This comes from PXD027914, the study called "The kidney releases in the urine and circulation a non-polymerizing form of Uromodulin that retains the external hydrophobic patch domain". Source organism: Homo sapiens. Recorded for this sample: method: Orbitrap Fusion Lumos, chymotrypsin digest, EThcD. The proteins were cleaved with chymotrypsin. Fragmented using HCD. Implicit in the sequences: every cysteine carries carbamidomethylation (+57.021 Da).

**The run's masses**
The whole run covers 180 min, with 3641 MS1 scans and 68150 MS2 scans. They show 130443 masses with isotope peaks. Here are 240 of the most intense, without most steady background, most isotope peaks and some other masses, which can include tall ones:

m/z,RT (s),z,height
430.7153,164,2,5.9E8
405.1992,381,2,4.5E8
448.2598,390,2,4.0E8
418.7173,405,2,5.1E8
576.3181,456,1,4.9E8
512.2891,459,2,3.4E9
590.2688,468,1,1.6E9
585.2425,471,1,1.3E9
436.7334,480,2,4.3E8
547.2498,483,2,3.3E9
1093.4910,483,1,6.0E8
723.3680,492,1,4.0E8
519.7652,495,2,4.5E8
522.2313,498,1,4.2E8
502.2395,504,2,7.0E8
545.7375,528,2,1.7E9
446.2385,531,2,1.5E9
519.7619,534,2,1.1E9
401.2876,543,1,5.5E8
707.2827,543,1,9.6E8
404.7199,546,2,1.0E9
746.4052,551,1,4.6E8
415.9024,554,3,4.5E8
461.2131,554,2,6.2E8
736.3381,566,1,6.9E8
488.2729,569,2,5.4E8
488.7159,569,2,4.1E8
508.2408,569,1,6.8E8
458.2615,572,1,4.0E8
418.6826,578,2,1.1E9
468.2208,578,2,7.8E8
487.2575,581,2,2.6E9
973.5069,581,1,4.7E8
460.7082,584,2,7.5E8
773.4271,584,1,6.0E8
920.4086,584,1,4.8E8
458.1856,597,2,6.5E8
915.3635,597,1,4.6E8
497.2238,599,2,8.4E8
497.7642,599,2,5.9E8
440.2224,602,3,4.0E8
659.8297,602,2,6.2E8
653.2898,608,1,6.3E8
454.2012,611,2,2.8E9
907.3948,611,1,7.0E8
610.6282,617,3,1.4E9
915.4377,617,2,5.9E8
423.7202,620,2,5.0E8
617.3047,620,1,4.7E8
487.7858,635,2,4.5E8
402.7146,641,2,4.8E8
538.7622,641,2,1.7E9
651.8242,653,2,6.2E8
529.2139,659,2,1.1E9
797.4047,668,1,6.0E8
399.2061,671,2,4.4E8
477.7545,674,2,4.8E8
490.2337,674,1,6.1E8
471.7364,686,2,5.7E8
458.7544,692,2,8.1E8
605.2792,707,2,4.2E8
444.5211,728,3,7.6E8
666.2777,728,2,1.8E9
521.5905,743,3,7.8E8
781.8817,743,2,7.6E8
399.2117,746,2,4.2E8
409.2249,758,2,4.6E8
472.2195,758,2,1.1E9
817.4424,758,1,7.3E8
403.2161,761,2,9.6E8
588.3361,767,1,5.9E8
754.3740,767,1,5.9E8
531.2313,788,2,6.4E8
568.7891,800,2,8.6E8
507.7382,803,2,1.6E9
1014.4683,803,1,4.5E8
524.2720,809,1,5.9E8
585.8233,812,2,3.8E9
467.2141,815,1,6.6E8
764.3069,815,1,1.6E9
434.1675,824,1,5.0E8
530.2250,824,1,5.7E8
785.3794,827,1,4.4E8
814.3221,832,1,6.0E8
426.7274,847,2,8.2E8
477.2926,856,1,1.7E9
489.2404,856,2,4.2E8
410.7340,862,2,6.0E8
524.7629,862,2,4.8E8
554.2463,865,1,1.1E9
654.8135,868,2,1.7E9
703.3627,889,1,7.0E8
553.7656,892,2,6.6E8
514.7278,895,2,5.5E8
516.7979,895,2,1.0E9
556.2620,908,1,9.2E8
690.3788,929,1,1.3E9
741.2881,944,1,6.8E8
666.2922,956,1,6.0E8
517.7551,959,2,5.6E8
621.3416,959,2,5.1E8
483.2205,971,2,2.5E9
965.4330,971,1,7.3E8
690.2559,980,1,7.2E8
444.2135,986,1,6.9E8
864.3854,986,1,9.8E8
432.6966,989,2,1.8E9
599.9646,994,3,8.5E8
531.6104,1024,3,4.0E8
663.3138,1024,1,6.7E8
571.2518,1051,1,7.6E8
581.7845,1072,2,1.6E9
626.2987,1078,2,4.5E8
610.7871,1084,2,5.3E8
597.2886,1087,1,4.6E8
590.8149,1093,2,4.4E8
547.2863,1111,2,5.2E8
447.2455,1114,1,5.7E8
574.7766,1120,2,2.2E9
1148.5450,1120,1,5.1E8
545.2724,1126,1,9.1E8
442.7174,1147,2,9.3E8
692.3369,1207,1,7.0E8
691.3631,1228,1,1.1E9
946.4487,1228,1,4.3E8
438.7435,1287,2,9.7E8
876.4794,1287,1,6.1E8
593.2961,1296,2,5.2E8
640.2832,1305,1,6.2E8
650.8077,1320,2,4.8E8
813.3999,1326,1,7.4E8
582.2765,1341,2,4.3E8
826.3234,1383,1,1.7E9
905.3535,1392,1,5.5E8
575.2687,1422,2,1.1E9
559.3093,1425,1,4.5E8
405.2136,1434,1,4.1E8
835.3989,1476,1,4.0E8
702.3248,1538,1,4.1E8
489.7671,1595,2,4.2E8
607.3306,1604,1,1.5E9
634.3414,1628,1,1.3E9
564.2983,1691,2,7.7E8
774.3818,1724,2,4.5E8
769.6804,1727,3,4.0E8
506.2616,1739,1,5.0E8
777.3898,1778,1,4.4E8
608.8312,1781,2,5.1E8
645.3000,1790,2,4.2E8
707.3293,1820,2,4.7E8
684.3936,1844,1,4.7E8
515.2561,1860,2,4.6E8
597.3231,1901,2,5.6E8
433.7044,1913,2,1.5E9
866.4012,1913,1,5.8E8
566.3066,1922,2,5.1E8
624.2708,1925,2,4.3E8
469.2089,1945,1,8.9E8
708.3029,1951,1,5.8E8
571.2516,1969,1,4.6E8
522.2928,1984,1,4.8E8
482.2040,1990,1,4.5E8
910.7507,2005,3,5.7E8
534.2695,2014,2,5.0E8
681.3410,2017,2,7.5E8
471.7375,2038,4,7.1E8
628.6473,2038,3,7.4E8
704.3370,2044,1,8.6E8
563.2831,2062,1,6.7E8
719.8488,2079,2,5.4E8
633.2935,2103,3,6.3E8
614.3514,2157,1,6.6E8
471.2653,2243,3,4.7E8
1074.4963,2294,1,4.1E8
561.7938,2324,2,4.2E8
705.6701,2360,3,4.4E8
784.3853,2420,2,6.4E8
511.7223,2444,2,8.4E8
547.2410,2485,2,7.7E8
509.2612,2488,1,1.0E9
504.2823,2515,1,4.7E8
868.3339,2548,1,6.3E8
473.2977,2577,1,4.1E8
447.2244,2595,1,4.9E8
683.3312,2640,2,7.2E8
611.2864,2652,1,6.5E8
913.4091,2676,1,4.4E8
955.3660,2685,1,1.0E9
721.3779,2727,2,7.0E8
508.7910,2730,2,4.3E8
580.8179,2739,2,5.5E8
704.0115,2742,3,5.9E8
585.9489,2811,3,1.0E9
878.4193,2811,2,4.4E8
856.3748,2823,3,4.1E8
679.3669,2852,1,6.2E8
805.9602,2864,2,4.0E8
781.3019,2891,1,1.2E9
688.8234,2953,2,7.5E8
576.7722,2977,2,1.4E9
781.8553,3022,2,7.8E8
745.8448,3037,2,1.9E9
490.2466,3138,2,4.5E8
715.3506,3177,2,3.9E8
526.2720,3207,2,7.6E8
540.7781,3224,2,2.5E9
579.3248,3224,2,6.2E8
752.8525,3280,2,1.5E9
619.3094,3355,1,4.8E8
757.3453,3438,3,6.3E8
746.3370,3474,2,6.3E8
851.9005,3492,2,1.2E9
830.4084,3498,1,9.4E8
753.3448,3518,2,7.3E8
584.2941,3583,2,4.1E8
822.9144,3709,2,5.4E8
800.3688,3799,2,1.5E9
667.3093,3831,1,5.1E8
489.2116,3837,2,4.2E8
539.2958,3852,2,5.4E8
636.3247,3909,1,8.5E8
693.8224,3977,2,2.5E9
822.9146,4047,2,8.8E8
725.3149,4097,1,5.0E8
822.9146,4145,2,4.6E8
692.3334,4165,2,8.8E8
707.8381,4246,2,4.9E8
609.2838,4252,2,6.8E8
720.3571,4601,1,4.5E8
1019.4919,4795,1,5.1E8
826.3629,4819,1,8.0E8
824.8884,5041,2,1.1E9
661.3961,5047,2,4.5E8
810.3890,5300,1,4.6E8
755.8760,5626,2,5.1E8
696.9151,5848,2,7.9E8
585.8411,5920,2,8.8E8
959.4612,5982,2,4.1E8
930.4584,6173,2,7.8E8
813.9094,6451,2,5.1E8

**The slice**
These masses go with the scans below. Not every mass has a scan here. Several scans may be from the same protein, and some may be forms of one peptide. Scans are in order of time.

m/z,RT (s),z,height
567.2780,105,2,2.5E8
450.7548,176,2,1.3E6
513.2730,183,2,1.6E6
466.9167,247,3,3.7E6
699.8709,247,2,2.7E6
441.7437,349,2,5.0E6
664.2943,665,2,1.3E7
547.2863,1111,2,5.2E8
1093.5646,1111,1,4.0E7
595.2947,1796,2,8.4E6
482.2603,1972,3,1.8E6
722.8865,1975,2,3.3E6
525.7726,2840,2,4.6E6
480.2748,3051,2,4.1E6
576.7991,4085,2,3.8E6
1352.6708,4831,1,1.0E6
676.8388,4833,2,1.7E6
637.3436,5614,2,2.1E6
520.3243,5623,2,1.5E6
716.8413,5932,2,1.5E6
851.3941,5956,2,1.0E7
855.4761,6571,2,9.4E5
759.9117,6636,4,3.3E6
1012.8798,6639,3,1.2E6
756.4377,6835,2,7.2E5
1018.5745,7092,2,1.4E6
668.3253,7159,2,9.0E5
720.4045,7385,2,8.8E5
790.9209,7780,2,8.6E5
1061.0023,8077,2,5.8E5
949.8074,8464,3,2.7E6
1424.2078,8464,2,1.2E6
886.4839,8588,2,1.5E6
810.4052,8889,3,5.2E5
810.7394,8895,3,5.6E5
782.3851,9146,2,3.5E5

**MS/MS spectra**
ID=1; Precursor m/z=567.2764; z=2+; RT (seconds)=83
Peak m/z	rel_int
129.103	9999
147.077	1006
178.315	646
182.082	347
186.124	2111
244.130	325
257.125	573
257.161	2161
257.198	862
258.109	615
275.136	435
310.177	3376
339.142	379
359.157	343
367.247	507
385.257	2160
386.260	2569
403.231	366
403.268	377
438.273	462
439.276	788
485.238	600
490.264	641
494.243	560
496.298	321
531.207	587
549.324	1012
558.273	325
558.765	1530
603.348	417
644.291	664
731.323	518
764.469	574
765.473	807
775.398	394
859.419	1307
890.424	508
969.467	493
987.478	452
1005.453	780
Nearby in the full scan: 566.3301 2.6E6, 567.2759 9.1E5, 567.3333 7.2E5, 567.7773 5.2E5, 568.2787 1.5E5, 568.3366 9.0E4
Putative IDs:
- KDDGDISKQQ | 0.99
From: Glycoprotein integral membrane protein 1 (GINM1, Q9NU53)
Explained peaks: y1 (147.077) | y2 (275.136) | y3 (403.231) | y4 (490.264) | y5 (603.348) | y7 (775.398) | y8 (890.424) | y9 (1005.453) | b2 (244.130) | b3 (359.157) | b5 (531.207) | b6 (644.291) | b7 (731.323) | b8 (859.419) | b9 (987.478) | b9++ (494.243) | y2-H2O (257.125) | y2-NH3 (258.109) | b9-H2O (969.467) | b9-H2O++ (485.238) | parent-H2O++ (558.273) | parent-NH3++ (558.765)

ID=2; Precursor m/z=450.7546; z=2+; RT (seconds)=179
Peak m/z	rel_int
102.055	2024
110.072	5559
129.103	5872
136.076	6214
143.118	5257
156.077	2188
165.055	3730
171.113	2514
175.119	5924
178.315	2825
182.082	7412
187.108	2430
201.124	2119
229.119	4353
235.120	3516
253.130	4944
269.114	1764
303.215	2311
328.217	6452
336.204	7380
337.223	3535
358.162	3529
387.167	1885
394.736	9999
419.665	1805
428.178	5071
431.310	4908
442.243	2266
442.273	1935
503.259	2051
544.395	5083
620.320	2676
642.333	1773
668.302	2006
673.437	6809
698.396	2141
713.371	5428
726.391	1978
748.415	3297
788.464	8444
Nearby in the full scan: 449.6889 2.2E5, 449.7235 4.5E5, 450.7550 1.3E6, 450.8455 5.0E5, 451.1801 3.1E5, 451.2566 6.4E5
Putative IDs:
- GLAREQAR | 0.55
- something else | 0.45
From: Triokinase/FMN cyclase (TKFC, Q3LXA3), if the peptide is right
Explained peaks: y1 (175.119) | y4 (503.259) | b2 (171.113) | b7 (726.391) | y5-NH3 (642.333) | y6-NH3 (713.371) | a2 (143.118) | a7 (698.396) | parent-NH3++ (442.243) | imm(E) (102.055)

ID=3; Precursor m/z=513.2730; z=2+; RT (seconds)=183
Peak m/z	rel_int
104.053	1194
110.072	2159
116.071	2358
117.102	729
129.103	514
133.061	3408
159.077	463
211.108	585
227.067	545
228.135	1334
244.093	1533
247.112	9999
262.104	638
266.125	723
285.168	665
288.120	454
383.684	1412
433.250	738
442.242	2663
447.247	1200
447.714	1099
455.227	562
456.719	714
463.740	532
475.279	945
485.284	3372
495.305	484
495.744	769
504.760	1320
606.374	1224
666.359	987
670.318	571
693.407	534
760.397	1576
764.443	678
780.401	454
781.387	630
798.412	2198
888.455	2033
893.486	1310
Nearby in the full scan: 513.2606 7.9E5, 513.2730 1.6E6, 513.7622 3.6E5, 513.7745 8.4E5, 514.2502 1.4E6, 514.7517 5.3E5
Putative IDs:
- VQKHISAEN | 0.99
From: Endothelial protein C receptor (PROCR, Q9UNN8)
Explained peaks: y1 (133.061) | y2 (262.104) | y6 (670.318) | y7 (798.412) | y8++ (463.740) | b2 (228.135) | b5 (606.374) | b6 (693.407) | b7 (764.443) | b8 (893.486) | b8++ (447.247) | y2-H2O (244.093) | y7-H2O (780.401) | y7-NH3 (781.387) | y8-NH3++ (455.227) | b2-NH3 (211.108) | b4-H2O (475.279) | parent-NH3++ (504.760) | internal SAE (288.120) | imm(H) (110.072)

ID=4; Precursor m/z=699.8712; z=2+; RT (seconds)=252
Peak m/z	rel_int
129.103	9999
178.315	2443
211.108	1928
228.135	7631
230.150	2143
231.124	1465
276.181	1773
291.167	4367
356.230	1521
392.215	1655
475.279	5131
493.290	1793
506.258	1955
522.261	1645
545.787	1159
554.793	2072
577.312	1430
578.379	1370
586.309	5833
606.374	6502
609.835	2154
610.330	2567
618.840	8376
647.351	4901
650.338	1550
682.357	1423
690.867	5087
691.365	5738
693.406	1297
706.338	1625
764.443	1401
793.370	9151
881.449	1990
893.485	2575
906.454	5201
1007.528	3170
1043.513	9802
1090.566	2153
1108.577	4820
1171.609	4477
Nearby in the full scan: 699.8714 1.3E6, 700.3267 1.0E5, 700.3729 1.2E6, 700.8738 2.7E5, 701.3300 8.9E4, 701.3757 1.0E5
Against scan 3, the neutral mass is about 373.20 Da heavier. Shared peaks include that scan's b2, b5, b6, b7 and b8. Shifted by that mass, divided by the ion's charge: scan 3's y1 to 506.258 (y5 here), y6 to 1043.513 (y10 here), y7 to 1171.609 (y11 here), y8++ to 650.338 (y12++ here).
Putative IDs:
- VQKHISAENTKGS | 0.99
From: Endothelial protein C receptor (PROCR, Q9UNN8)
Explained peaks: y3 (291.167) | y4 (392.215) | y5 (506.258) | y7 (706.338) | y8 (793.370) | y9 (906.454) | y10 (1043.513) | y10++ (522.261) | y11 (1171.609) | y11++ (586.309) | y12++ (650.338) | b2 (228.135) | b3 (356.230) | b4 (493.290) | b5 (606.374) | b6 (693.406) | b7 (764.443) | b8 (893.485) | b9 (1007.528) | b10 (1108.577) | b10++ (554.793) | b11++ (618.840) | b12++ (647.351) | b2-NH3 (211.108) | b4-H2O (475.279) | b10-H2O (1090.566) | b10-H2O++ (545.787) | b11-H2O++ (609.835) | b11-NH3++ (610.330) | a5 (578.379) | parent-H2O++ (690.867) | parent-NH3++ (691.365) | internal TK (230.150)

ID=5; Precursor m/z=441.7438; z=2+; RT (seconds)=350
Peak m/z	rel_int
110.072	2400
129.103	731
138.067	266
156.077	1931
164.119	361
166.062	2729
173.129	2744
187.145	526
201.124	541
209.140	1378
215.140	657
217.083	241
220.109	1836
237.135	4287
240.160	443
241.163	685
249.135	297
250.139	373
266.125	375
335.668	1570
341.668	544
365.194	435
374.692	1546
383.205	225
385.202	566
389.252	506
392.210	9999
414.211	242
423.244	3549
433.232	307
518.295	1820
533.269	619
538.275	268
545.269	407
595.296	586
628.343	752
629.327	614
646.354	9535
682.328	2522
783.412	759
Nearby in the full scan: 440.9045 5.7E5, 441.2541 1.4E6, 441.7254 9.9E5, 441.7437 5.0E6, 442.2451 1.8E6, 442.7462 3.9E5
Putative IDs:
- VHQERTL | 0.90
From: Endothelial protein C receptor (PROCR, Q9UNN8) (or a close relative)
Explained peaks: y3 (389.252) | y4 (518.295) | y5 (646.354) | y6 (783.412) | y6++ (392.210) | b2 (237.135) | b3 (365.194) | y2-H2O (215.140) | y5-H2O (628.343) | y5-NH3 (629.327) | y6-H2O++ (383.205) | a2 (209.140) | parent-NH3++ (433.232) | internal HQ (266.125) | internal QER (414.211) | imm(H) (110.072)

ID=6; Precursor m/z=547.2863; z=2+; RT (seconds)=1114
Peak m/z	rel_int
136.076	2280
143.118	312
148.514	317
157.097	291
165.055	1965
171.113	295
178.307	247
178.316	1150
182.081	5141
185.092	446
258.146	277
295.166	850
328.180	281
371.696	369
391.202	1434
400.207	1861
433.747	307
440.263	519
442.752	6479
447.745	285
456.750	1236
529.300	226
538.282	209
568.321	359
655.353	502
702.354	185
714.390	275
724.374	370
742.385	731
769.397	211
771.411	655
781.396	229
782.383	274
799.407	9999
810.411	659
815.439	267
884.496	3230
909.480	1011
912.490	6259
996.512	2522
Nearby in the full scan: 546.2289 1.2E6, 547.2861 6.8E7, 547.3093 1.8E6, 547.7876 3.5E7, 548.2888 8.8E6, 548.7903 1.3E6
Putative IDs:
- PSVRQSSGLY | 0.99
Explained peaks: y1 (182.081) | y2 (295.166) | y7 (810.411) | y8 (909.480) | y9 (996.512) | b2 (185.092) | b4 (440.263) | b5 (568.321) | b6 (655.353) | b6++ (328.180) | b7 (742.385) | b7++ (371.696) | b8 (799.407) | b8++ (400.207) | b9 (912.490) | b9++ (456.750) | b7-H2O (724.374) | b8-H2O (781.396) | b8-NH3 (782.383) | b8-H2O++ (391.202) | b9-H2O++ (447.745) | a2 (157.097) | a7 (714.390) | a8 (771.411) | a9 (884.496) | parent-H2O++ (538.282) | internal GL-CO (143.118) | internal GL (171.113) | internal SGL (258.146) | imm(Y) (136.076)

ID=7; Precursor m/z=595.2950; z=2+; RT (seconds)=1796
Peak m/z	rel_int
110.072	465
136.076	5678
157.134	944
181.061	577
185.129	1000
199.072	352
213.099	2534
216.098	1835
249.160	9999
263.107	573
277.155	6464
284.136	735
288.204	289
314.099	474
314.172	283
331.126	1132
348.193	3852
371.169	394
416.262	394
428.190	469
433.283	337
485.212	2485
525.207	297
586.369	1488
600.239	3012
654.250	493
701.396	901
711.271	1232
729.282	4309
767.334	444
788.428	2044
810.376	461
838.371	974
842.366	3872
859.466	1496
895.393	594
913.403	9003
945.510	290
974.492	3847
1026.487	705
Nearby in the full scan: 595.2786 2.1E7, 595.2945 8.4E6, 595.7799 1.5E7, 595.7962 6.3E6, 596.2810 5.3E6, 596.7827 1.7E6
Putative IDs:
- SQDASDGLQRL | 0.99
From: Endothelial protein C receptor (PROCR, Q9UNN8)
Explained peaks: y2 (288.204) | y3 (416.262) | y5 (586.369) | y6 (701.396) | y7 (788.428) | y8 (859.466) | y9 (974.492) | b2 (216.098) | b3 (331.126) | b2-NH3 (199.072) | b3-NH3 (314.099)

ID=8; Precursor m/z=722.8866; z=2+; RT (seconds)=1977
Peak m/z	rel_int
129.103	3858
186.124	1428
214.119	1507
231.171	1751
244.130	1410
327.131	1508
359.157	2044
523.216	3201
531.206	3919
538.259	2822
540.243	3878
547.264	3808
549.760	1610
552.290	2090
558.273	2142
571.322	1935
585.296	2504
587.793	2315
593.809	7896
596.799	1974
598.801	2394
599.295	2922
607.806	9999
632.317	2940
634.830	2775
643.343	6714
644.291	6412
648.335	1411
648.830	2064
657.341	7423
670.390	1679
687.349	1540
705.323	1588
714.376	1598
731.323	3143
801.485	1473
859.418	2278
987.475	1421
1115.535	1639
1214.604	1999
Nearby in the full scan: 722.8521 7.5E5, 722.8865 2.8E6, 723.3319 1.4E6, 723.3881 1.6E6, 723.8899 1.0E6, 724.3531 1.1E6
Against scan 1, the neutral mass is about 311.22 Da heavier. Recurring here: scan 1's b2, b3, b5, b6, b7, b8 and b9. Shifted by that mass: scan 1's y4 to 801.485 (y7 here).
Putative IDs:
- KDDGDISKQQVVL | 0.99
From: Glycoprotein integral membrane protein 1 (GINM1, Q9NU53)
Explained peaks: y2 (231.171) | y7 (801.485) | b2 (244.130) | b3 (359.157) | b5 (531.206) | b6 (644.291) | b7 (731.323) | b8 (859.418) | b9 (987.475) | b10 (1115.535) | b10++ (558.273) | b11 (1214.604) | b11++ (607.806) | b12++ (657.341) | b10-NH3++ (549.760) | b11-H2O++ (598.801) | b11-NH3++ (599.295) | b12-H2O++ (648.335) | b12-NH3++ (648.830) | parent-NH3++ (714.376)

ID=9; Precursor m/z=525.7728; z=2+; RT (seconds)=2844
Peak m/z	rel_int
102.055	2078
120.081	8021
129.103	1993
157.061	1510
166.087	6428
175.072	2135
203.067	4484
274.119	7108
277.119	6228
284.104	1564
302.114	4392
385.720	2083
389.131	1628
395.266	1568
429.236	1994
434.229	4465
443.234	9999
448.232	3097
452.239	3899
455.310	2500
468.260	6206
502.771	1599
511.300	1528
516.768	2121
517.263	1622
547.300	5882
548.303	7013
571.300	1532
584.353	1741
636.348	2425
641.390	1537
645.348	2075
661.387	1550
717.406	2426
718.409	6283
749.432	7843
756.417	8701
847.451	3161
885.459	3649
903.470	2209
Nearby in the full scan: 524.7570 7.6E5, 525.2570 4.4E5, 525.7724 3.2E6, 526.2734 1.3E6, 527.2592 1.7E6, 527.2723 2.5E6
Putative IDs:
- DWLRGKEF | 0.99
Explained peaks: y1 (166.087) | y5 (636.348) | y6 (749.432) | y7++ (468.260) | b2 (302.114) | b4 (571.300) | b6 (756.417) | b7 (885.459) | b7++ (443.234) | y2-H2O (277.119) | b2-H2O (284.104) | b7-H2O++ (434.229) | a2 (274.119) | parent-H2O++ (516.768) | parent-NH3++ (517.263) | internal LRGK (455.310) | imm(E) (102.055) | imm(F) (120.081)

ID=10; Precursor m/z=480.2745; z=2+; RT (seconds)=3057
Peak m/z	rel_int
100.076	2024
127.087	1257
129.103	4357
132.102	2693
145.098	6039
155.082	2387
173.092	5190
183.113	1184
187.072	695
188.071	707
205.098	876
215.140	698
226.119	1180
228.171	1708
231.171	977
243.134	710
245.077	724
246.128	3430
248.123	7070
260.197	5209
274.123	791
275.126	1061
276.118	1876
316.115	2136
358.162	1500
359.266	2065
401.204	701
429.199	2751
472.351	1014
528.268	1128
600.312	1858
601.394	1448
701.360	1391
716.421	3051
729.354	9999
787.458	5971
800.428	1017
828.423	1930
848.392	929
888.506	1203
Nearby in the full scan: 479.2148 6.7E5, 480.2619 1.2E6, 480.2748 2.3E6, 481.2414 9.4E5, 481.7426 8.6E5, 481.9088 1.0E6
Putative IDs:
- ATADEIVKL | 0.99
From: Triokinase/FMN cyclase (TKFC, Q3LXA3)
Explained peaks: y1 (132.102) | y2 (260.197) | y3 (359.266) | y4 (472.351) | y5 (601.394) | y6 (716.421) | y7 (787.458) | y8 (888.506) | b2 (173.092) | b2-H2O (155.082) | b3-H2O (226.119) | a2 (145.098) | internal AD (187.072) | internal EI-CO (215.140) | internal VK (228.171) | internal EI (243.134) | internal DE (245.077) | internal ADE (316.115) | internal DEI (358.162) | internal ADEI (429.199)

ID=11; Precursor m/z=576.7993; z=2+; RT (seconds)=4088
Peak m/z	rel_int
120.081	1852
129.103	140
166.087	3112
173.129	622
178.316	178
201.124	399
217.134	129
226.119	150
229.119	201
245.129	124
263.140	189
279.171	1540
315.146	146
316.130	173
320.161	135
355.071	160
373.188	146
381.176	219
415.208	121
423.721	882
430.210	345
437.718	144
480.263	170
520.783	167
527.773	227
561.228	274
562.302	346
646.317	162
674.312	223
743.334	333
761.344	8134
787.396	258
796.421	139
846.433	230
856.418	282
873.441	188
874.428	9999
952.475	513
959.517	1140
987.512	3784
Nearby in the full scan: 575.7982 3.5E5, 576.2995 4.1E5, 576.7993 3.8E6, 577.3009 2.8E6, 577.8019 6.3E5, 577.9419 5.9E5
Putative IDs:
- SISRDSDILF | 0.99
From: Glycoprotein integral membrane protein 1 (GINM1, Q9NU53)
Explained peaks: y1 (166.087) | y2 (279.171) | y8 (952.475) | b2 (201.124) | b6 (646.317) | b7 (761.344) | b7++ (381.176) | b8 (874.428) | b8++ (437.718) | b9 (987.512) | b6-NH3++ (315.146) | b7-H2O (743.334) | b8-H2O (856.418) | a2 (173.129) | a8 (846.433) | a9 (959.517) | internal DI (229.119) | imm(F) (120.081)

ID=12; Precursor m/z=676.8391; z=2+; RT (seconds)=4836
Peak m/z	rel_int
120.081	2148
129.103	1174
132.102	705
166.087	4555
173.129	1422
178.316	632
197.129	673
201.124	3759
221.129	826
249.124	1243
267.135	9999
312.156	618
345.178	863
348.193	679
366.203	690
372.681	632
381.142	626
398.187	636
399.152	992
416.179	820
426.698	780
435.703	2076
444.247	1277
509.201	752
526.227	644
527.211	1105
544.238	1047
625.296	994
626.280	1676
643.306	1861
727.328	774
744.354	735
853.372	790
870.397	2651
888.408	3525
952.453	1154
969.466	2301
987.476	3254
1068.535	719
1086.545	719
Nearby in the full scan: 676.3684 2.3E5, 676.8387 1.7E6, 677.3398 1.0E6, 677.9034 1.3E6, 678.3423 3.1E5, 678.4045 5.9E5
Putative IDs:
- QADTQVTSGVVTF | 0.99
From: Endothelial protein C receptor (PROCR, Q9UNN8)
Explained peaks: y1 (166.087) | y2 (267.135) | y3 (366.203) | b4 (416.179) | b5 (544.238) | b6 (643.306) | b7 (744.354) | b9 (888.408) | b10 (987.476) | b11 (1086.545) | y2-H2O (249.124) | y3-H2O (348.193) | b4-NH3 (399.152) | b5-H2O (526.227) | b5-NH3 (527.211) | b6-H2O (625.296) | b6-NH3 (626.280) | b7-NH3 (727.328) | b9-H2O (870.397) | b10-H2O (969.466) | b11-H2O (1068.535) | internal VT-CO (173.129) | internal VT (201.124) | internal VTSG (345.178) | imm(F) (120.081)

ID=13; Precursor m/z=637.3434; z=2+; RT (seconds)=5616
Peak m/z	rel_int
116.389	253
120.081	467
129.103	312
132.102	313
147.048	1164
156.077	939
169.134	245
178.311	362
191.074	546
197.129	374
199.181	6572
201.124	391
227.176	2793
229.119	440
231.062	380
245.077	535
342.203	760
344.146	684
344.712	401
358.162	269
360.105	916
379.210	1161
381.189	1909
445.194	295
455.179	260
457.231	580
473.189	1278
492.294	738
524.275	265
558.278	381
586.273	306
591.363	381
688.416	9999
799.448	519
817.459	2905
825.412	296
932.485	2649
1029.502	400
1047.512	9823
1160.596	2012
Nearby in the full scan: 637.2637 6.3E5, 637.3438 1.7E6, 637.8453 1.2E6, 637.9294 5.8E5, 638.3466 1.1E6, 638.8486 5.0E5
Putative IDs:
- ILDDEPVIRGF | 0.99
From: Protein-glutamine gamma-glutamyltransferase 4 (TGM4, P49221)
Explained peaks: y3 (379.210) | y4 (492.294) | y5 (591.363) | y6 (688.416) | y6++ (344.712) | y7 (817.459) | y8 (932.485) | y9 (1047.512) | y10 (1160.596) | b2 (227.176) | b3 (342.203) | b4 (457.231) | b5 (586.273) | y7-H2O (799.448) | y9-H2O (1029.502) | a2 (199.181) | a5 (558.278) | internal PV-CO (169.134) | internal PV (197.129) | internal LD-CO (201.124) | internal LD (229.119) | internal DD (231.062) | internal DE (245.077) | internal LDD (344.146) | internal DDE (360.105) | internal LDDE (473.189) | imm(F) (120.081)

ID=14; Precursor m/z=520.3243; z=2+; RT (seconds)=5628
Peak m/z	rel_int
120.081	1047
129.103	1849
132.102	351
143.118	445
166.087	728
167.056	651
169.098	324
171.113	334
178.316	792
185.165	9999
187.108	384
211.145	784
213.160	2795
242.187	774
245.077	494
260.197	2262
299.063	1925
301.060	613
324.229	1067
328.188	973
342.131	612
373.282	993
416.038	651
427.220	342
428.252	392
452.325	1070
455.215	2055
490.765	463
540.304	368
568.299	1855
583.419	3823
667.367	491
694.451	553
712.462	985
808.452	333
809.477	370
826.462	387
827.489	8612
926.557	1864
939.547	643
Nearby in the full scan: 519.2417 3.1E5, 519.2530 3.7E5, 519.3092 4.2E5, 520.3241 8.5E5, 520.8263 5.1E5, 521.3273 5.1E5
Putative IDs:
- LVDEPLLKL | 0.99
From: Triokinase/FMN cyclase (TKFC, Q3LXA3)
Explained peaks: y1 (132.102) | y2 (260.197) | y3 (373.282) | y5 (583.419) | y6 (712.462) | y7 (827.489) | y8 (926.557) | b2 (213.160) | b3 (328.188) | b6 (667.367) | y2-H2O (242.187) | y6-H2O (694.451) | y7-H2O (809.477) | a2 (185.165) | internal PL (211.145) | internal DE (245.077) | internal PLL (324.229) | internal DEP (342.131) | internal PLLK (452.325) | internal DEPL (455.215)

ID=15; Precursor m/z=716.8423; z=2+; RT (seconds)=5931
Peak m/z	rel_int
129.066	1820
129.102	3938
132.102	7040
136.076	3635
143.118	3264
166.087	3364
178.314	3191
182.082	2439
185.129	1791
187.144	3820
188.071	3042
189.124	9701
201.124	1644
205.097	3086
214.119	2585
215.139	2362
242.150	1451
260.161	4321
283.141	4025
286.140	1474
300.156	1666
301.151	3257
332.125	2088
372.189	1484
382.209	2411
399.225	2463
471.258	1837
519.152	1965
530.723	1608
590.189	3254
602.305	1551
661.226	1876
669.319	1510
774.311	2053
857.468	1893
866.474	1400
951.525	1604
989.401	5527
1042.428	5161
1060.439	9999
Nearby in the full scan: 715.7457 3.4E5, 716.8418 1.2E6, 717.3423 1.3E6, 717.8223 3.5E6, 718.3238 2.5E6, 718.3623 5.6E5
Putative IDs:
- VNSVAGCADDALAGL | 0.99
From: Triokinase/FMN cyclase (TKFC, Q3LXA3)
Explained peaks: y1 (132.102) | y2 (189.124) | y3 (260.161) | b2 (214.119) | b3 (301.151) | b5 (471.258) | b10 (989.401) | b11 (1060.439) | y3-H2O (242.150) | b3-H2O (283.141) | b4-H2O (382.209) | b11-H2O (1042.428) | internal AG (129.066) | internal AL (185.129) | internal DAL (300.156) | internal NSVA (372.189)

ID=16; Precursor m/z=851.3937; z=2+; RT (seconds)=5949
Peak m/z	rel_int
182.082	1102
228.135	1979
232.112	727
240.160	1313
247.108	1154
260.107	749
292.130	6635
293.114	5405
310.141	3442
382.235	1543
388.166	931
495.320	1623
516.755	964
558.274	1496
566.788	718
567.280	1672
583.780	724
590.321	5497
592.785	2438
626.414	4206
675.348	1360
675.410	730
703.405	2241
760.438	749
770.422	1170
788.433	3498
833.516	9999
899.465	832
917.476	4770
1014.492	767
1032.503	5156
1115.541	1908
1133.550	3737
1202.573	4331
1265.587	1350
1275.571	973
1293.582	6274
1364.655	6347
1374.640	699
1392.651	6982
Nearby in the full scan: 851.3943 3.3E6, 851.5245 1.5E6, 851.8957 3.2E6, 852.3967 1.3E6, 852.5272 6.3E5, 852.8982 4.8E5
Putative IDs:
- ELREFLEDTCVQY | 0.99
From: Endothelial protein C receptor (PROCR, Q9UNN8)
Explained peaks: y1 (182.082) | y2 (310.141) | b5 (675.348) | b6 (788.433) | b7 (917.476) | b8 (1032.503) | b8++ (516.755) | b9 (1133.550) | b9++ (567.280) | b10 (1293.582) | b11 (1392.651) | y2-H2O (292.130) | y2-NH3 (293.114) | b6-H2O (770.422) | b7-H2O (899.465) | b8-H2O (1014.492) | b9-H2O (1115.541) | b9-H2O++ (558.274) | b10-H2O (1275.571) | b11-H2O (1374.640) | a6 (760.438) | a10 (1265.587) | a11 (1364.655) | internal VQ (228.135) | internal CV-CO (232.112) | internal CV (260.107) | internal CVQ (388.166)

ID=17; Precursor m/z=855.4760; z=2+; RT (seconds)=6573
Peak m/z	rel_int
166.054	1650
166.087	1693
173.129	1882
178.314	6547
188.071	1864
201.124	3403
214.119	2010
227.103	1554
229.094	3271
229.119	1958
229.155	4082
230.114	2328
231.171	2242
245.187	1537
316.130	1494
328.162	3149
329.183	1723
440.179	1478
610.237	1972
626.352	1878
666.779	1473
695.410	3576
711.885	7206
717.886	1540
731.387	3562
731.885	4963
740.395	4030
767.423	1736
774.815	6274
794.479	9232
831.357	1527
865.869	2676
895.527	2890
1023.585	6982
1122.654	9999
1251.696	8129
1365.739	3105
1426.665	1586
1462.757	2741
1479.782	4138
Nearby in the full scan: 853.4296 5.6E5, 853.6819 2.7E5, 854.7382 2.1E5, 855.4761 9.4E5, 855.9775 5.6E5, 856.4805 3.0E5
Putative IDs:
- KIGPEGLVTQVENGGVL | 0.99
From: Pyruvate kinase PKLR (PKLR, P30613)
Explained peaks: y2 (231.171) | b7 (695.410) | b8 (794.479) | b9 (895.527) | b10 (1023.585) | b11 (1122.654) | b12 (1251.696) | b12++ (626.352) | b13 (1365.739) | b14++ (711.885) | b15 (1479.782) | b15++ (740.395) | b15-NH3 (1462.757) | b15-H2O++ (731.387) | b15-NH3++ (731.885) | internal VT-CO (173.129) | internal VT (201.124) | internal GGV (214.119) | internal PE (227.103) | internal NGG (229.094) | internal VE (229.119) | internal TQ (230.114) | internal NGGV (328.162) | internal VTQ (329.183)

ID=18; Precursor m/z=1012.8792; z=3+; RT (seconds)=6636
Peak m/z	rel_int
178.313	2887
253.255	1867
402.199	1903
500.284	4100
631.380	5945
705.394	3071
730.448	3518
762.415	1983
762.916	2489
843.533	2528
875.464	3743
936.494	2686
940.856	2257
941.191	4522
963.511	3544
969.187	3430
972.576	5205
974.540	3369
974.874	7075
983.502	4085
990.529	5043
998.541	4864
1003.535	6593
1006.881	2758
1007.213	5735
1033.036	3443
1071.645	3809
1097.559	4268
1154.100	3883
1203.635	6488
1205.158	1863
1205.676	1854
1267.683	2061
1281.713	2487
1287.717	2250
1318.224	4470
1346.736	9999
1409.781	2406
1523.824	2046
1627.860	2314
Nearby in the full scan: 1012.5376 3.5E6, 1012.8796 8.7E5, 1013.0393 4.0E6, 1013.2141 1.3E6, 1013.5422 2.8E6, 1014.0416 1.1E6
Putative IDs:
- DTKGPEIRTGILQGGPESEVELVKGSQVL | 0.99
From: Pyruvate kinase PKLR (PKLR, P30613)
Explained peaks: y6 (631.380) | y7 (730.448) | y8 (843.533) | y9 (972.576) | y10 (1071.645) | y12 (1287.717) | y16 (1627.860) | y25++ (1318.224) | y26++ (1346.736) | y27+++ (940.856) | y28+++ (974.540) | b4 (402.199) | b12 (1281.713) | b13 (1409.781) | b13++ (705.394) | b15 (1523.824) | b15++ (762.415) | b17++ (875.464) | b19++ (983.502) | b20++ (1033.036) | b21++ (1097.559) | b22++ (1154.100) | b23++ (1203.635) | b24++ (1267.683) | parent-H2O+++ (1006.881) | parent-NH3+++ (1007.213) | internal EIRT (500.284) | b15++ isotope (762.916) | y27+++ isotope (941.191) | y28+++ isotope (974.874)

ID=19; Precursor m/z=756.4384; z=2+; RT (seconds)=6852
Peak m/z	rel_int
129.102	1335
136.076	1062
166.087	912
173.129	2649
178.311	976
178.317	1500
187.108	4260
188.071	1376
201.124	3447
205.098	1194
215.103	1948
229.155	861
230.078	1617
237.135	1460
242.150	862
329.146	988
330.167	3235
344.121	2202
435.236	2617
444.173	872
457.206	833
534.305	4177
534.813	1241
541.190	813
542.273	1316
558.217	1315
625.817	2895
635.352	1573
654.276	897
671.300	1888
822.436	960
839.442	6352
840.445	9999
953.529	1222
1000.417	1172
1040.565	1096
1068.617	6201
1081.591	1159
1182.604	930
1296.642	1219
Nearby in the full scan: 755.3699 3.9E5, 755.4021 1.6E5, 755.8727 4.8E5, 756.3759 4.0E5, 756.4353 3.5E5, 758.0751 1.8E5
Putative IDs:
- SIELPNTGRIGQLL at M+1 | 0.60
- something else | 0.40
From: Protein-glutamine gamma-glutamyltransferase 4 (TGM4, P49221), if the peptide is right
Explained peaks: y10 (1068.617) | y10++ (534.813) | b2 (201.124) | b3 (330.167) | a2 (173.129)

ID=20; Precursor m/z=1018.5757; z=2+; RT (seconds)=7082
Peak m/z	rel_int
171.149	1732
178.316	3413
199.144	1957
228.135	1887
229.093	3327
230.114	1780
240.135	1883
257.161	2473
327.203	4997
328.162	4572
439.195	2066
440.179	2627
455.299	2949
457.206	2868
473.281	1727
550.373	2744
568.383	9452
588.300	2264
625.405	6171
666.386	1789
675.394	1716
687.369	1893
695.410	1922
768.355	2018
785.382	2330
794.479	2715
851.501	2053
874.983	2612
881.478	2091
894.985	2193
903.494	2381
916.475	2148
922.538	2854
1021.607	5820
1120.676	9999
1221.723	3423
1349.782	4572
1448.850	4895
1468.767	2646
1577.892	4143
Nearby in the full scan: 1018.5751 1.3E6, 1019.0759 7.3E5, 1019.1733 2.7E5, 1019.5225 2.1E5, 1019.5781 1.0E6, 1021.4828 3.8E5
Against scan 17, this peptide measures about 326.20 Da heavier. Moved by the same mass: that scan's b7 to 1021.607 (b10 here), b8 to 1120.676 (b11 here), b9 to 1221.723 (b12 here), b10 to 1349.782 (b13 here), b11 to 1448.850 (b14 here).
Putative IDs:
- VVQKIGPEGLVTQVENGGVL | 0.99
From: Pyruvate kinase PKLR (PKLR, P30613)
Explained peaks: y6 (588.300) | y7 (687.369) | y9 (916.475) | y15 (1468.767) | b2 (199.144) | b3 (327.203) | b4 (455.299) | b5 (568.383) | b6 (625.405) | b8 (851.501) | b10 (1021.607) | b11 (1120.676) | b12 (1221.723) | b13 (1349.782) | b13++ (675.394) | b14 (1448.850) | b15 (1577.892) | b17++ (874.983) | b18++ (903.494) | b5-H2O (550.373) | b13-H2O++ (666.386) | b18-NH3++ (894.985) | a2 (171.149) | internal VQ (228.135) | internal NGG (229.093) | internal TQ (230.114) | internal QK (257.161) | internal NGGV (328.162)

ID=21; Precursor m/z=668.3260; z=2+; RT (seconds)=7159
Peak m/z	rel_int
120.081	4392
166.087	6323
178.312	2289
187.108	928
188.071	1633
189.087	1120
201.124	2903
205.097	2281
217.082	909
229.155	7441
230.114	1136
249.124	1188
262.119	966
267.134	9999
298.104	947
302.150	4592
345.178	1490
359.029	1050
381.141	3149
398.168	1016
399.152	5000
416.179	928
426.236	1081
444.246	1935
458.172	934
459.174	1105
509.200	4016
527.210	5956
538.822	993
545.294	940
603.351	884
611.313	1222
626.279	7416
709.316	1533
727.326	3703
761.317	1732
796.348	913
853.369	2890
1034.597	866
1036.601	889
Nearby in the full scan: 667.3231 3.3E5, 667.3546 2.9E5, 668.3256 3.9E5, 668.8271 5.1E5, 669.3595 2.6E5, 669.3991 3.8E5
Against scan 12, this peptide measures about 17.03 Da lighter. Recurring here: that scan's y1 and y2. Shifted by that mass: that scan's b4 to 399.152, b5 to 527.210, b6 to 626.279, b7 to 727.326.
Putative IDs:
- (pyro)-QADTQVTSGVVTF | 0.99
From: Endothelial protein C receptor (PROCR, Q9UNN8)
Explained peaks: y1 (166.087) | y2 (267.134) | b3 (298.104) | b4 (399.152) | b5 (527.210) | b6 (626.279) | b7 (727.326) | y2-H2O (249.124) | b4-H2O (381.141) | b5-H2O (509.200) | b7-H2O (709.316) | b8-H2O (796.348) | b9-H2O (853.369) | internal TS (189.087) | internal VT (201.124) | internal DT (217.082) | internal TQ (230.114) | internal VTSG (345.178) | internal ADTQ (416.179) | imm(F) (120.081)

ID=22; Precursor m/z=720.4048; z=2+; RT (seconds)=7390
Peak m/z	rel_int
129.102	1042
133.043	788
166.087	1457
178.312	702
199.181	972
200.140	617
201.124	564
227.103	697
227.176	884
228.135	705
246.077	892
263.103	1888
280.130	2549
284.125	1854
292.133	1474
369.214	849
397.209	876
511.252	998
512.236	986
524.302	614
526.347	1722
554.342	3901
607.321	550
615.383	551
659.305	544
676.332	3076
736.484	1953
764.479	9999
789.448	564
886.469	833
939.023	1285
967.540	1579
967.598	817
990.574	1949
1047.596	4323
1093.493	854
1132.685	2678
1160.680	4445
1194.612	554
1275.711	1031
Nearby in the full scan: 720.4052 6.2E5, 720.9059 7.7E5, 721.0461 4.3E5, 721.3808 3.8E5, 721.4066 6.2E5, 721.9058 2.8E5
Putative IDs:
- RGVQIPLPEGINF | 0.98
From: Phospholipid transfer protein (PLTP, P55058)
Explained peaks: y1 (166.087) | y2 (280.130) | y6 (676.332) | y8 (886.469) | b5 (554.342) | b7 (764.479) | b9 (990.574) | b10 (1047.596) | b10++ (524.302) | b11 (1160.680) | y2-NH3 (263.103) | y6-NH3 (659.305) | a5 (526.347) | a7 (736.484) | a11 (1132.685) | internal VQ-CO (200.140) | internal PE (227.103) | internal VQ (228.135) | internal PEG (284.125) | internal LPEG (397.209) | internal PEGIN (511.252)

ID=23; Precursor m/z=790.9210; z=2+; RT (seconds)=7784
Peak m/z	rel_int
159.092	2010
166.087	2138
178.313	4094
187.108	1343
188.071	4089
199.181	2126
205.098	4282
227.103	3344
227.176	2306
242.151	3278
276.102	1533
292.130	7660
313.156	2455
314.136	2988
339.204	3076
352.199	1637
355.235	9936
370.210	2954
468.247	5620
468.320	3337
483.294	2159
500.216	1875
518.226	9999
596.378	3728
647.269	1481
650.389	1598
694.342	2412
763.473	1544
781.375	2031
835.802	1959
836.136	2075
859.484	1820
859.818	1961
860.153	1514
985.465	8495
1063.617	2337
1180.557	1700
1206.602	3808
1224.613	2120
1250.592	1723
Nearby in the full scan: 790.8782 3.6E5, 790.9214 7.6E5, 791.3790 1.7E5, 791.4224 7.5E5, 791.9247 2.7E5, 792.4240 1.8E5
Putative IDs:
- IIQLQPLQEPESW | 0.99
From: Endothelial protein C receptor (PROCR, Q9UNN8)
Explained peaks: y1 (205.098) | y2 (292.130) | y4 (518.226) | y5 (647.269) | y8 (985.465) | b2 (227.176) | b3 (355.235) | b4 (468.320) | b5 (596.378) | b9 (1063.617) | y4-H2O (500.216) | a2 (199.181) | internal EP (227.103) | internal IQ (242.151) | internal PES (314.136) | internal LQP (339.204) | internal QLQ (370.210) | internal PLQE (468.247) | internal IQLQ (483.294) | internal PLQEPE (694.342) | imm(W) (159.092)

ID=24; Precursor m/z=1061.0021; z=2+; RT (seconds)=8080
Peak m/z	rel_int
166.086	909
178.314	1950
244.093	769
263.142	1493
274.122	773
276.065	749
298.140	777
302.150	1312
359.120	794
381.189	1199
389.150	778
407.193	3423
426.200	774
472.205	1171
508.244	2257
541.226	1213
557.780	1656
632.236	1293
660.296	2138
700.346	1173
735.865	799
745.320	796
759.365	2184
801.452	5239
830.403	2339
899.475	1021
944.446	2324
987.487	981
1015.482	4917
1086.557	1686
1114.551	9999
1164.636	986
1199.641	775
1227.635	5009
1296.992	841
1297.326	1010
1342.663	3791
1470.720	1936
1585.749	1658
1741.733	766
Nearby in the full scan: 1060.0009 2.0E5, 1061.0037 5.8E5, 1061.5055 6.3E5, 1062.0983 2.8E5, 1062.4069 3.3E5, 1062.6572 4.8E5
Putative IDs:
- RAETSDVANAVLDGADCIML | 0.99
From: Pyruvate kinase PKLR (PKLR, P30613)
Explained peaks: y2 (263.142) | b6 (660.296) | b7 (759.365) | b8 (830.403) | b9 (944.446) | b10 (1015.482) | b10++ (508.244) | b11 (1114.551) | b11++ (557.780) | b12 (1227.635) | b13 (1342.663) | b14++ (700.346) | b15 (1470.720) | b15++ (735.865) | b16 (1585.749) | a10 (987.487) | a11 (1086.557) | a12 (1199.641) | internal DGA (244.093) | internal CI (274.122) | internal DC (276.065) | internal DGAD (359.120) | internal DCI (389.150)

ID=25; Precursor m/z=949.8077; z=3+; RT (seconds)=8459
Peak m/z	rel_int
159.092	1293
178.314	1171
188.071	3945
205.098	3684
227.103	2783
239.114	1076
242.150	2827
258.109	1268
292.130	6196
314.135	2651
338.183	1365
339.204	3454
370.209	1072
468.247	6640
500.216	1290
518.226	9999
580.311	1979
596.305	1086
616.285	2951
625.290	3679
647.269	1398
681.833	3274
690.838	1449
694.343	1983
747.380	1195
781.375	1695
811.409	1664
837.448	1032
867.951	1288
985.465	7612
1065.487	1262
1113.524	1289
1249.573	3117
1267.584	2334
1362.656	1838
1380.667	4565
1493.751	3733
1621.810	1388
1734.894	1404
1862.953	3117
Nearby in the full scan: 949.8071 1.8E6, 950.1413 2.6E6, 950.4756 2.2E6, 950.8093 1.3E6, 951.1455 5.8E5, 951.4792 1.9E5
Compared with scan 23, the neutral mass is about 1266.57 Da heavier. The peaks in common include scan 23's y1, y2, y4, y5 and y8. Moved by the same mass: that scan's b2 to 1493.751 (b14 here), b3 to 1621.810 (b15 here), b4 to 1734.894 (b16 here), b5 to 1862.953 (b17 here).
Putative IDs:
- THVLEGPDTN(deam)TTIIQLQPLQEPESW | 0.90
From: Endothelial protein C receptor (PROCR, Q9UNN8)
Explained peaks: y1 (205.098) | y2 (292.130) | y4 (518.226) | y5 (647.269) | y8 (985.465) | y9 (1113.524) | b2 (239.114) | b3 (338.183) | b5 (580.311) | b10 (1065.487) | b12 (1267.584) | b13 (1380.667) | b13++ (690.838) | b14 (1493.751) | b14++ (747.380) | b15 (1621.810) | b15++ (811.409) | b16 (1734.894) | b16++ (867.951) | b17 (1862.953) | y4-H2O (500.216) | b12-H2O (1249.573) | b12-H2O++ (625.290) | b13-H2O (1362.656) | b13-H2O++ (681.833) | internal EP (227.103) | internal IQ (242.150) | internal QE (258.109) | internal PDT (314.135) | internal LQP (339.204) | internal QLQ (370.209) | internal PLQE (468.247) | internal PLQEPE (694.343) | imm(W) (159.092)

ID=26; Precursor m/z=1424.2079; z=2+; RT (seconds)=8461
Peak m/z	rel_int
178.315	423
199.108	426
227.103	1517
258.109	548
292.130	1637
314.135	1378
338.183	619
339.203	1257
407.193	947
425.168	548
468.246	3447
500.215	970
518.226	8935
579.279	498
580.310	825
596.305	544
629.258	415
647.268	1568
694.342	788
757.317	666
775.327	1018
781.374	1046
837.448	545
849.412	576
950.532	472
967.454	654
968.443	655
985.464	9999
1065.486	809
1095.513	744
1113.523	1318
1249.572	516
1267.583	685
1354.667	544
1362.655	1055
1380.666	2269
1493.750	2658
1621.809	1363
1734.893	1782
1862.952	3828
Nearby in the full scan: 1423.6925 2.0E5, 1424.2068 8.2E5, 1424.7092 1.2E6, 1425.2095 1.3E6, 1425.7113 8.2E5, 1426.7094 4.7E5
Same neutral mass as scan 25, at another charge and at about the same time. Shared peaks include that scan's b15, b16, b17, y2, y4, y5, y8 and y9.
Putative IDs:
- THVLEGPDTN(deam)TTIIQLQPLQEPESW | 0.95
From: Endothelial protein C receptor (PROCR, Q9UNN8)
Explained peaks: y2 (292.130) | y4 (518.226) | y5 (647.268) | y6 (775.327) | y8 (985.464) | y9 (1113.523) | y11 (1354.667) | b3 (338.183) | b5 (580.310) | b8 (849.412) | b10 (1065.486) | b12 (1267.583) | b13 (1380.666) | b14 (1493.750) | b15 (1621.809) | b16 (1734.893) | b17 (1862.952) | y4-H2O (500.215) | y5-H2O (629.258) | y6-H2O (757.317) | y8-H2O (967.454) | y8-NH3 (968.443) | y9-H2O (1095.513) | b12-H2O (1249.572) | b13-H2O (1362.655) | internal EP-CO (199.108) | internal EP (227.103) | internal QE (258.109) | internal PDT (314.135) | internal LQP (339.203) | internal PLQE (468.246) | internal PLQEPE (694.342)

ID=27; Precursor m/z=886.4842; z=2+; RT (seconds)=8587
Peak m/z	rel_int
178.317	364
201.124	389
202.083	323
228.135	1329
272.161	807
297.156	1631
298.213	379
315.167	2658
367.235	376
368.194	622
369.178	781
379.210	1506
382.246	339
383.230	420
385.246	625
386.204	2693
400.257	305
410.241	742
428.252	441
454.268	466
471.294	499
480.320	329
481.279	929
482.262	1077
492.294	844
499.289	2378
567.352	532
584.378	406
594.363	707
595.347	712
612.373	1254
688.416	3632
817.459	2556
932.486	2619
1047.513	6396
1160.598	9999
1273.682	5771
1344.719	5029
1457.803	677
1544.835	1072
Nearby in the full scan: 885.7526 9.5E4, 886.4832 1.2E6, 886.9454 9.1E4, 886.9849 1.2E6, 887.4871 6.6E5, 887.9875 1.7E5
Compared with scan 13, this peptide measures about 498.28 Da heavier. Shared peaks include that scan's y3, y4, y6, y7, y8, y9 and y10.
Putative IDs:
- INSLAILDDEPVIRGF | 0.99
From: Protein-glutamine gamma-glutamyltransferase 4 (TGM4, P49221)
Explained peaks: y3 (379.210) | y4 (492.294) | y6 (688.416) | y7 (817.459) | y8 (932.486) | y9 (1047.513) | y10 (1160.598) | y11 (1273.682) | y12 (1344.719) | y13 (1457.803) | y14 (1544.835) | b2 (228.135) | b3 (315.167) | b4 (428.252) | b5 (499.289) | b6 (612.373) | b3-H2O (297.156) | b4-H2O (410.241) | b5-H2O (481.279) | b5-NH3 (482.262) | b6-H2O (594.363) | b6-NH3 (595.347) | a4 (400.257) | a5 (471.294) | a6 (584.378) | internal SL (201.124) | internal NS (202.083) | internal SLA (272.161) | internal LAI (298.213) | internal SLAI (385.246) | internal NSLA (386.204)

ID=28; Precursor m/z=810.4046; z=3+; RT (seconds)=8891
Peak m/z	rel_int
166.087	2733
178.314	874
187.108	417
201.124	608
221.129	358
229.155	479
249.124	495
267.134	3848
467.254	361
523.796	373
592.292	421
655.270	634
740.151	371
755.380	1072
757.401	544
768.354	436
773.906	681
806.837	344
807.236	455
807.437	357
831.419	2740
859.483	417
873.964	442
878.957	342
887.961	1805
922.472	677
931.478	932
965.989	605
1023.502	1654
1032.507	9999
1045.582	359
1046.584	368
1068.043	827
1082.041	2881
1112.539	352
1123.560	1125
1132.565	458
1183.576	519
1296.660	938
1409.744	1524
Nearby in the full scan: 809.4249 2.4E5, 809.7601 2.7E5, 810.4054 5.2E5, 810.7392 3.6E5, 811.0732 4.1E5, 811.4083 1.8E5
Putative IDs:
- ELNRPFPEEAILHDISSN(deam)VTF | 0.95
From: Transmembrane 7 superfamily member 3 (TM7SF3, Q9NS93)
Explained peaks: y1 (166.087) | y2 (267.134) | b6 (757.401) | b9 (1112.539) | b10 (1183.576) | b10++ (592.292) | b11 (1296.660) | b12 (1409.744) | b13++ (773.906) | b14++ (831.419) | b15++ (887.961) | b16++ (931.478) | b18++ (1032.507) | b19++ (1082.041) | b20++ (1132.565) | y2-H2O (249.124) | b15-H2O++ (878.957) | b16-H2O++ (922.472) | b17-H2O++ (965.989) | b18-H2O++ (1023.502) | b20-H2O++ (1123.560) | internal IS (201.124)

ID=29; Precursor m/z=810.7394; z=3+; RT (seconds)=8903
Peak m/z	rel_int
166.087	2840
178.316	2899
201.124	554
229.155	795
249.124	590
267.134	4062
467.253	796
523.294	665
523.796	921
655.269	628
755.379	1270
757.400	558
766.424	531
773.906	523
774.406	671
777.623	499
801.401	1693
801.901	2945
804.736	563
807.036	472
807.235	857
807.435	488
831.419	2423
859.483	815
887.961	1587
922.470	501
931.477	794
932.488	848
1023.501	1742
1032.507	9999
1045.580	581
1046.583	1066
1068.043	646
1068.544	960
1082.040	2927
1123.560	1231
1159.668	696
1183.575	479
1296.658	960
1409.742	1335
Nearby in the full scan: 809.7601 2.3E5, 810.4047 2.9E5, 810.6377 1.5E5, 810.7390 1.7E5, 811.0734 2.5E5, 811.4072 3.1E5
Putative IDs:
- ELNRPFPEEAILHDISSN(deam)VTF at M+1 | 0.90
From: Transmembrane 7 superfamily member 3 (TM7SF3, Q9NS93)
Explained peaks: y1 (166.087) | y2 (267.134) | b6 (757.400) | b10 (1183.575) | b11 (1296.658) | b12 (1409.742) | b13++ (773.906) | b14++ (831.419) | b15++ (887.961) | b16++ (931.477) | b18++ (1032.507) | b19++ (1082.040) | y2-H2O (249.124) | b16-H2O++ (922.470) | b18-H2O++ (1023.501) | b20-H2O++ (1123.560) | parent-NH3+++ (804.736) | internal IS (201.124) | b13++ isotope (774.406)

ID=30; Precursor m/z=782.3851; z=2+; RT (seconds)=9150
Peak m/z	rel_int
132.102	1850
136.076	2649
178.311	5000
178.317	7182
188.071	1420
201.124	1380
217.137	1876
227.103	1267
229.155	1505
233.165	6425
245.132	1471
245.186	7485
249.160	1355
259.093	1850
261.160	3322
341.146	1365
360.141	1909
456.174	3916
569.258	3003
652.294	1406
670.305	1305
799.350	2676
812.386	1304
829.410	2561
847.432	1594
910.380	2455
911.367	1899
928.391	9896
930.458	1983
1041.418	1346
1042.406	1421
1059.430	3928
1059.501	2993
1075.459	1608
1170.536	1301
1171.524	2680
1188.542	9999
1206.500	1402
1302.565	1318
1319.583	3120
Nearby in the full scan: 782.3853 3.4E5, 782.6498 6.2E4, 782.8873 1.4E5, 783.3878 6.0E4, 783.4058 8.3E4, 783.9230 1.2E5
Putative IDs:
- FLPENDLTEEMLL | 0.99
From: Transmembrane 7 superfamily member 3 (TM7SF3, Q9NS93)
Explained peaks: y1 (132.102) | y2 (245.186) | b2 (261.160) | b7 (829.410) | b8 (930.458) | b9 (1059.501) | b10 (1188.542) | b11 (1319.583) | b7-NH3 (812.386) | b10-H2O (1170.536) | b10-NH3 (1171.524) | b11-NH3 (1302.565) | a2 (233.165) | internal ML-CO (217.137) | internal PE (227.103) | internal ML (245.132) | internal EE (259.093) | internal PEN (341.146) | internal TEE (360.141) | internal PEND (456.174) | internal PENDL (569.258) | internal PENDLT (670.305)

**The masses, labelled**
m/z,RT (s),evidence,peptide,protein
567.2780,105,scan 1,KDDGDISKQQ,GINM1
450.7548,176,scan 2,GLAREQAR (uncertain),"TKFC, if the peptide is right"
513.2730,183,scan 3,VQKHISAEN,PROCR
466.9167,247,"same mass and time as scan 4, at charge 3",VQKHISAENTKGS,PROCR
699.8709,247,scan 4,VQKHISAENTKGS,PROCR
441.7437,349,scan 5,VHQERTL,PROCR (or a close relative)
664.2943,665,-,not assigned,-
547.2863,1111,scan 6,PSVRQSSGLY,-
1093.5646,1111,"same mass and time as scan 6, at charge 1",PSVRQSSGLY,-
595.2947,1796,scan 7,SQDASDGLQRL,PROCR
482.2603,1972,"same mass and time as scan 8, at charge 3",KDDGDISKQQVVL,GINM1
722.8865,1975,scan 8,KDDGDISKQQVVL,GINM1
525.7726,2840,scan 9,DWLRGKEF,-
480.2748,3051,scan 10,ATADEIVKL,TKFC
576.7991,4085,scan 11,SISRDSDILF,GINM1
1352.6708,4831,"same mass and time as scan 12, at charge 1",QADTQVTSGVVTF,PROCR
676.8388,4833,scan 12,QADTQVTSGVVTF,PROCR
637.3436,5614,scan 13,ILDDEPVIRGF,TGM4
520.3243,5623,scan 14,LVDEPLLKL,TKFC
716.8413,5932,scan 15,VNSVAGCADDALAGL,TKFC
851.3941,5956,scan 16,ELREFLEDTCVQY,PROCR
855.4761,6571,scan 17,KIGPEGLVTQVENGGVL,PKLR
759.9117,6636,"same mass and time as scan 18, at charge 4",DTKGPEIRTGILQGGPESEVELVKGSQVL,PKLR
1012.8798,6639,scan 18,DTKGPEIRTGILQGGPESEVELVKGSQVL,PKLR
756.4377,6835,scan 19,SIELPNTGRIGQLL at M+1 (uncertain),"TGM4, if the peptide is right"
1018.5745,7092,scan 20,VVQKIGPEGLVTQVENGGVL,PKLR
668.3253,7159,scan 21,(pyro)-QADTQVTSGVVTF,PROCR
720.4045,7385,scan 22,RGVQIPLPEGINF,PLTP
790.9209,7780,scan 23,IIQLQPLQEPESW,PROCR
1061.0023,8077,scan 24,RAETSDVANAVLDGADCIML,PKLR
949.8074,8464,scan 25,THVLEGPDTN(deam)TTIIQLQPLQEPESW,PROCR
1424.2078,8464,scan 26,THVLEGPDTN(deam)TTIIQLQPLQEPESW,PROCR
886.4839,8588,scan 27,INSLAILDDEPVIRGF,TGM4
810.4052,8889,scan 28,ELNRPFPEEAILHDISSN(deam)VTF,TM7SF3
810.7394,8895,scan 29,ELNRPFPEEAILHDISSN(deam)VTF at M+1,TM7SF3
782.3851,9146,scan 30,FLPENDLTEEMLL,TM7SF3

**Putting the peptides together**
- Scans 1, 8 and 11: 3 peptides of Glycoprotein integral membrane protein 1 (GINM1, Q9NU53). These scans cover residues 51-63 and 178-187 of its 330 residues.
- Scans 3, 4, 5, 7, 12, 16, 21, 23, 25 and 26: 8 peptides of Endothelial protein C receptor (PROCR, Q9UNN8). These scans cover residues 18-28, 55-79, 100-106, 151-163 and 177-202 of its 238 residues. 1 of the peptides could also come from a close relative.
- Scans 10, 14 and 15: 3 peptides of Triokinase/FMN cyclase (TKFC, Q3LXA3). These scans cover residues 7-21, 232-240 and 318-326 of its 575 residues. Scan 2 may belong here too.
- Scans 13 and 27: 2 peptides of Protein-glutamine gamma-glutamyltransferase 4 (TGM4, P49221). These scans cover residues 549-564 of its 684 residues. Scan 19 may belong here too.
- Scans 17, 18, 20 and 24: 4 peptides of Pyruvate kinase PKLR (PKLR, P30613). These scans cover residues 156-184, 227-246 and 385-404 of its 574 residues.
- Scans 28, 29 and 30: 2 peptides of Transmembrane 7 superfamily member 3 (TM7SF3, Q9NS93). These scans cover residues 44-64 and 200-212 of its 570 residues.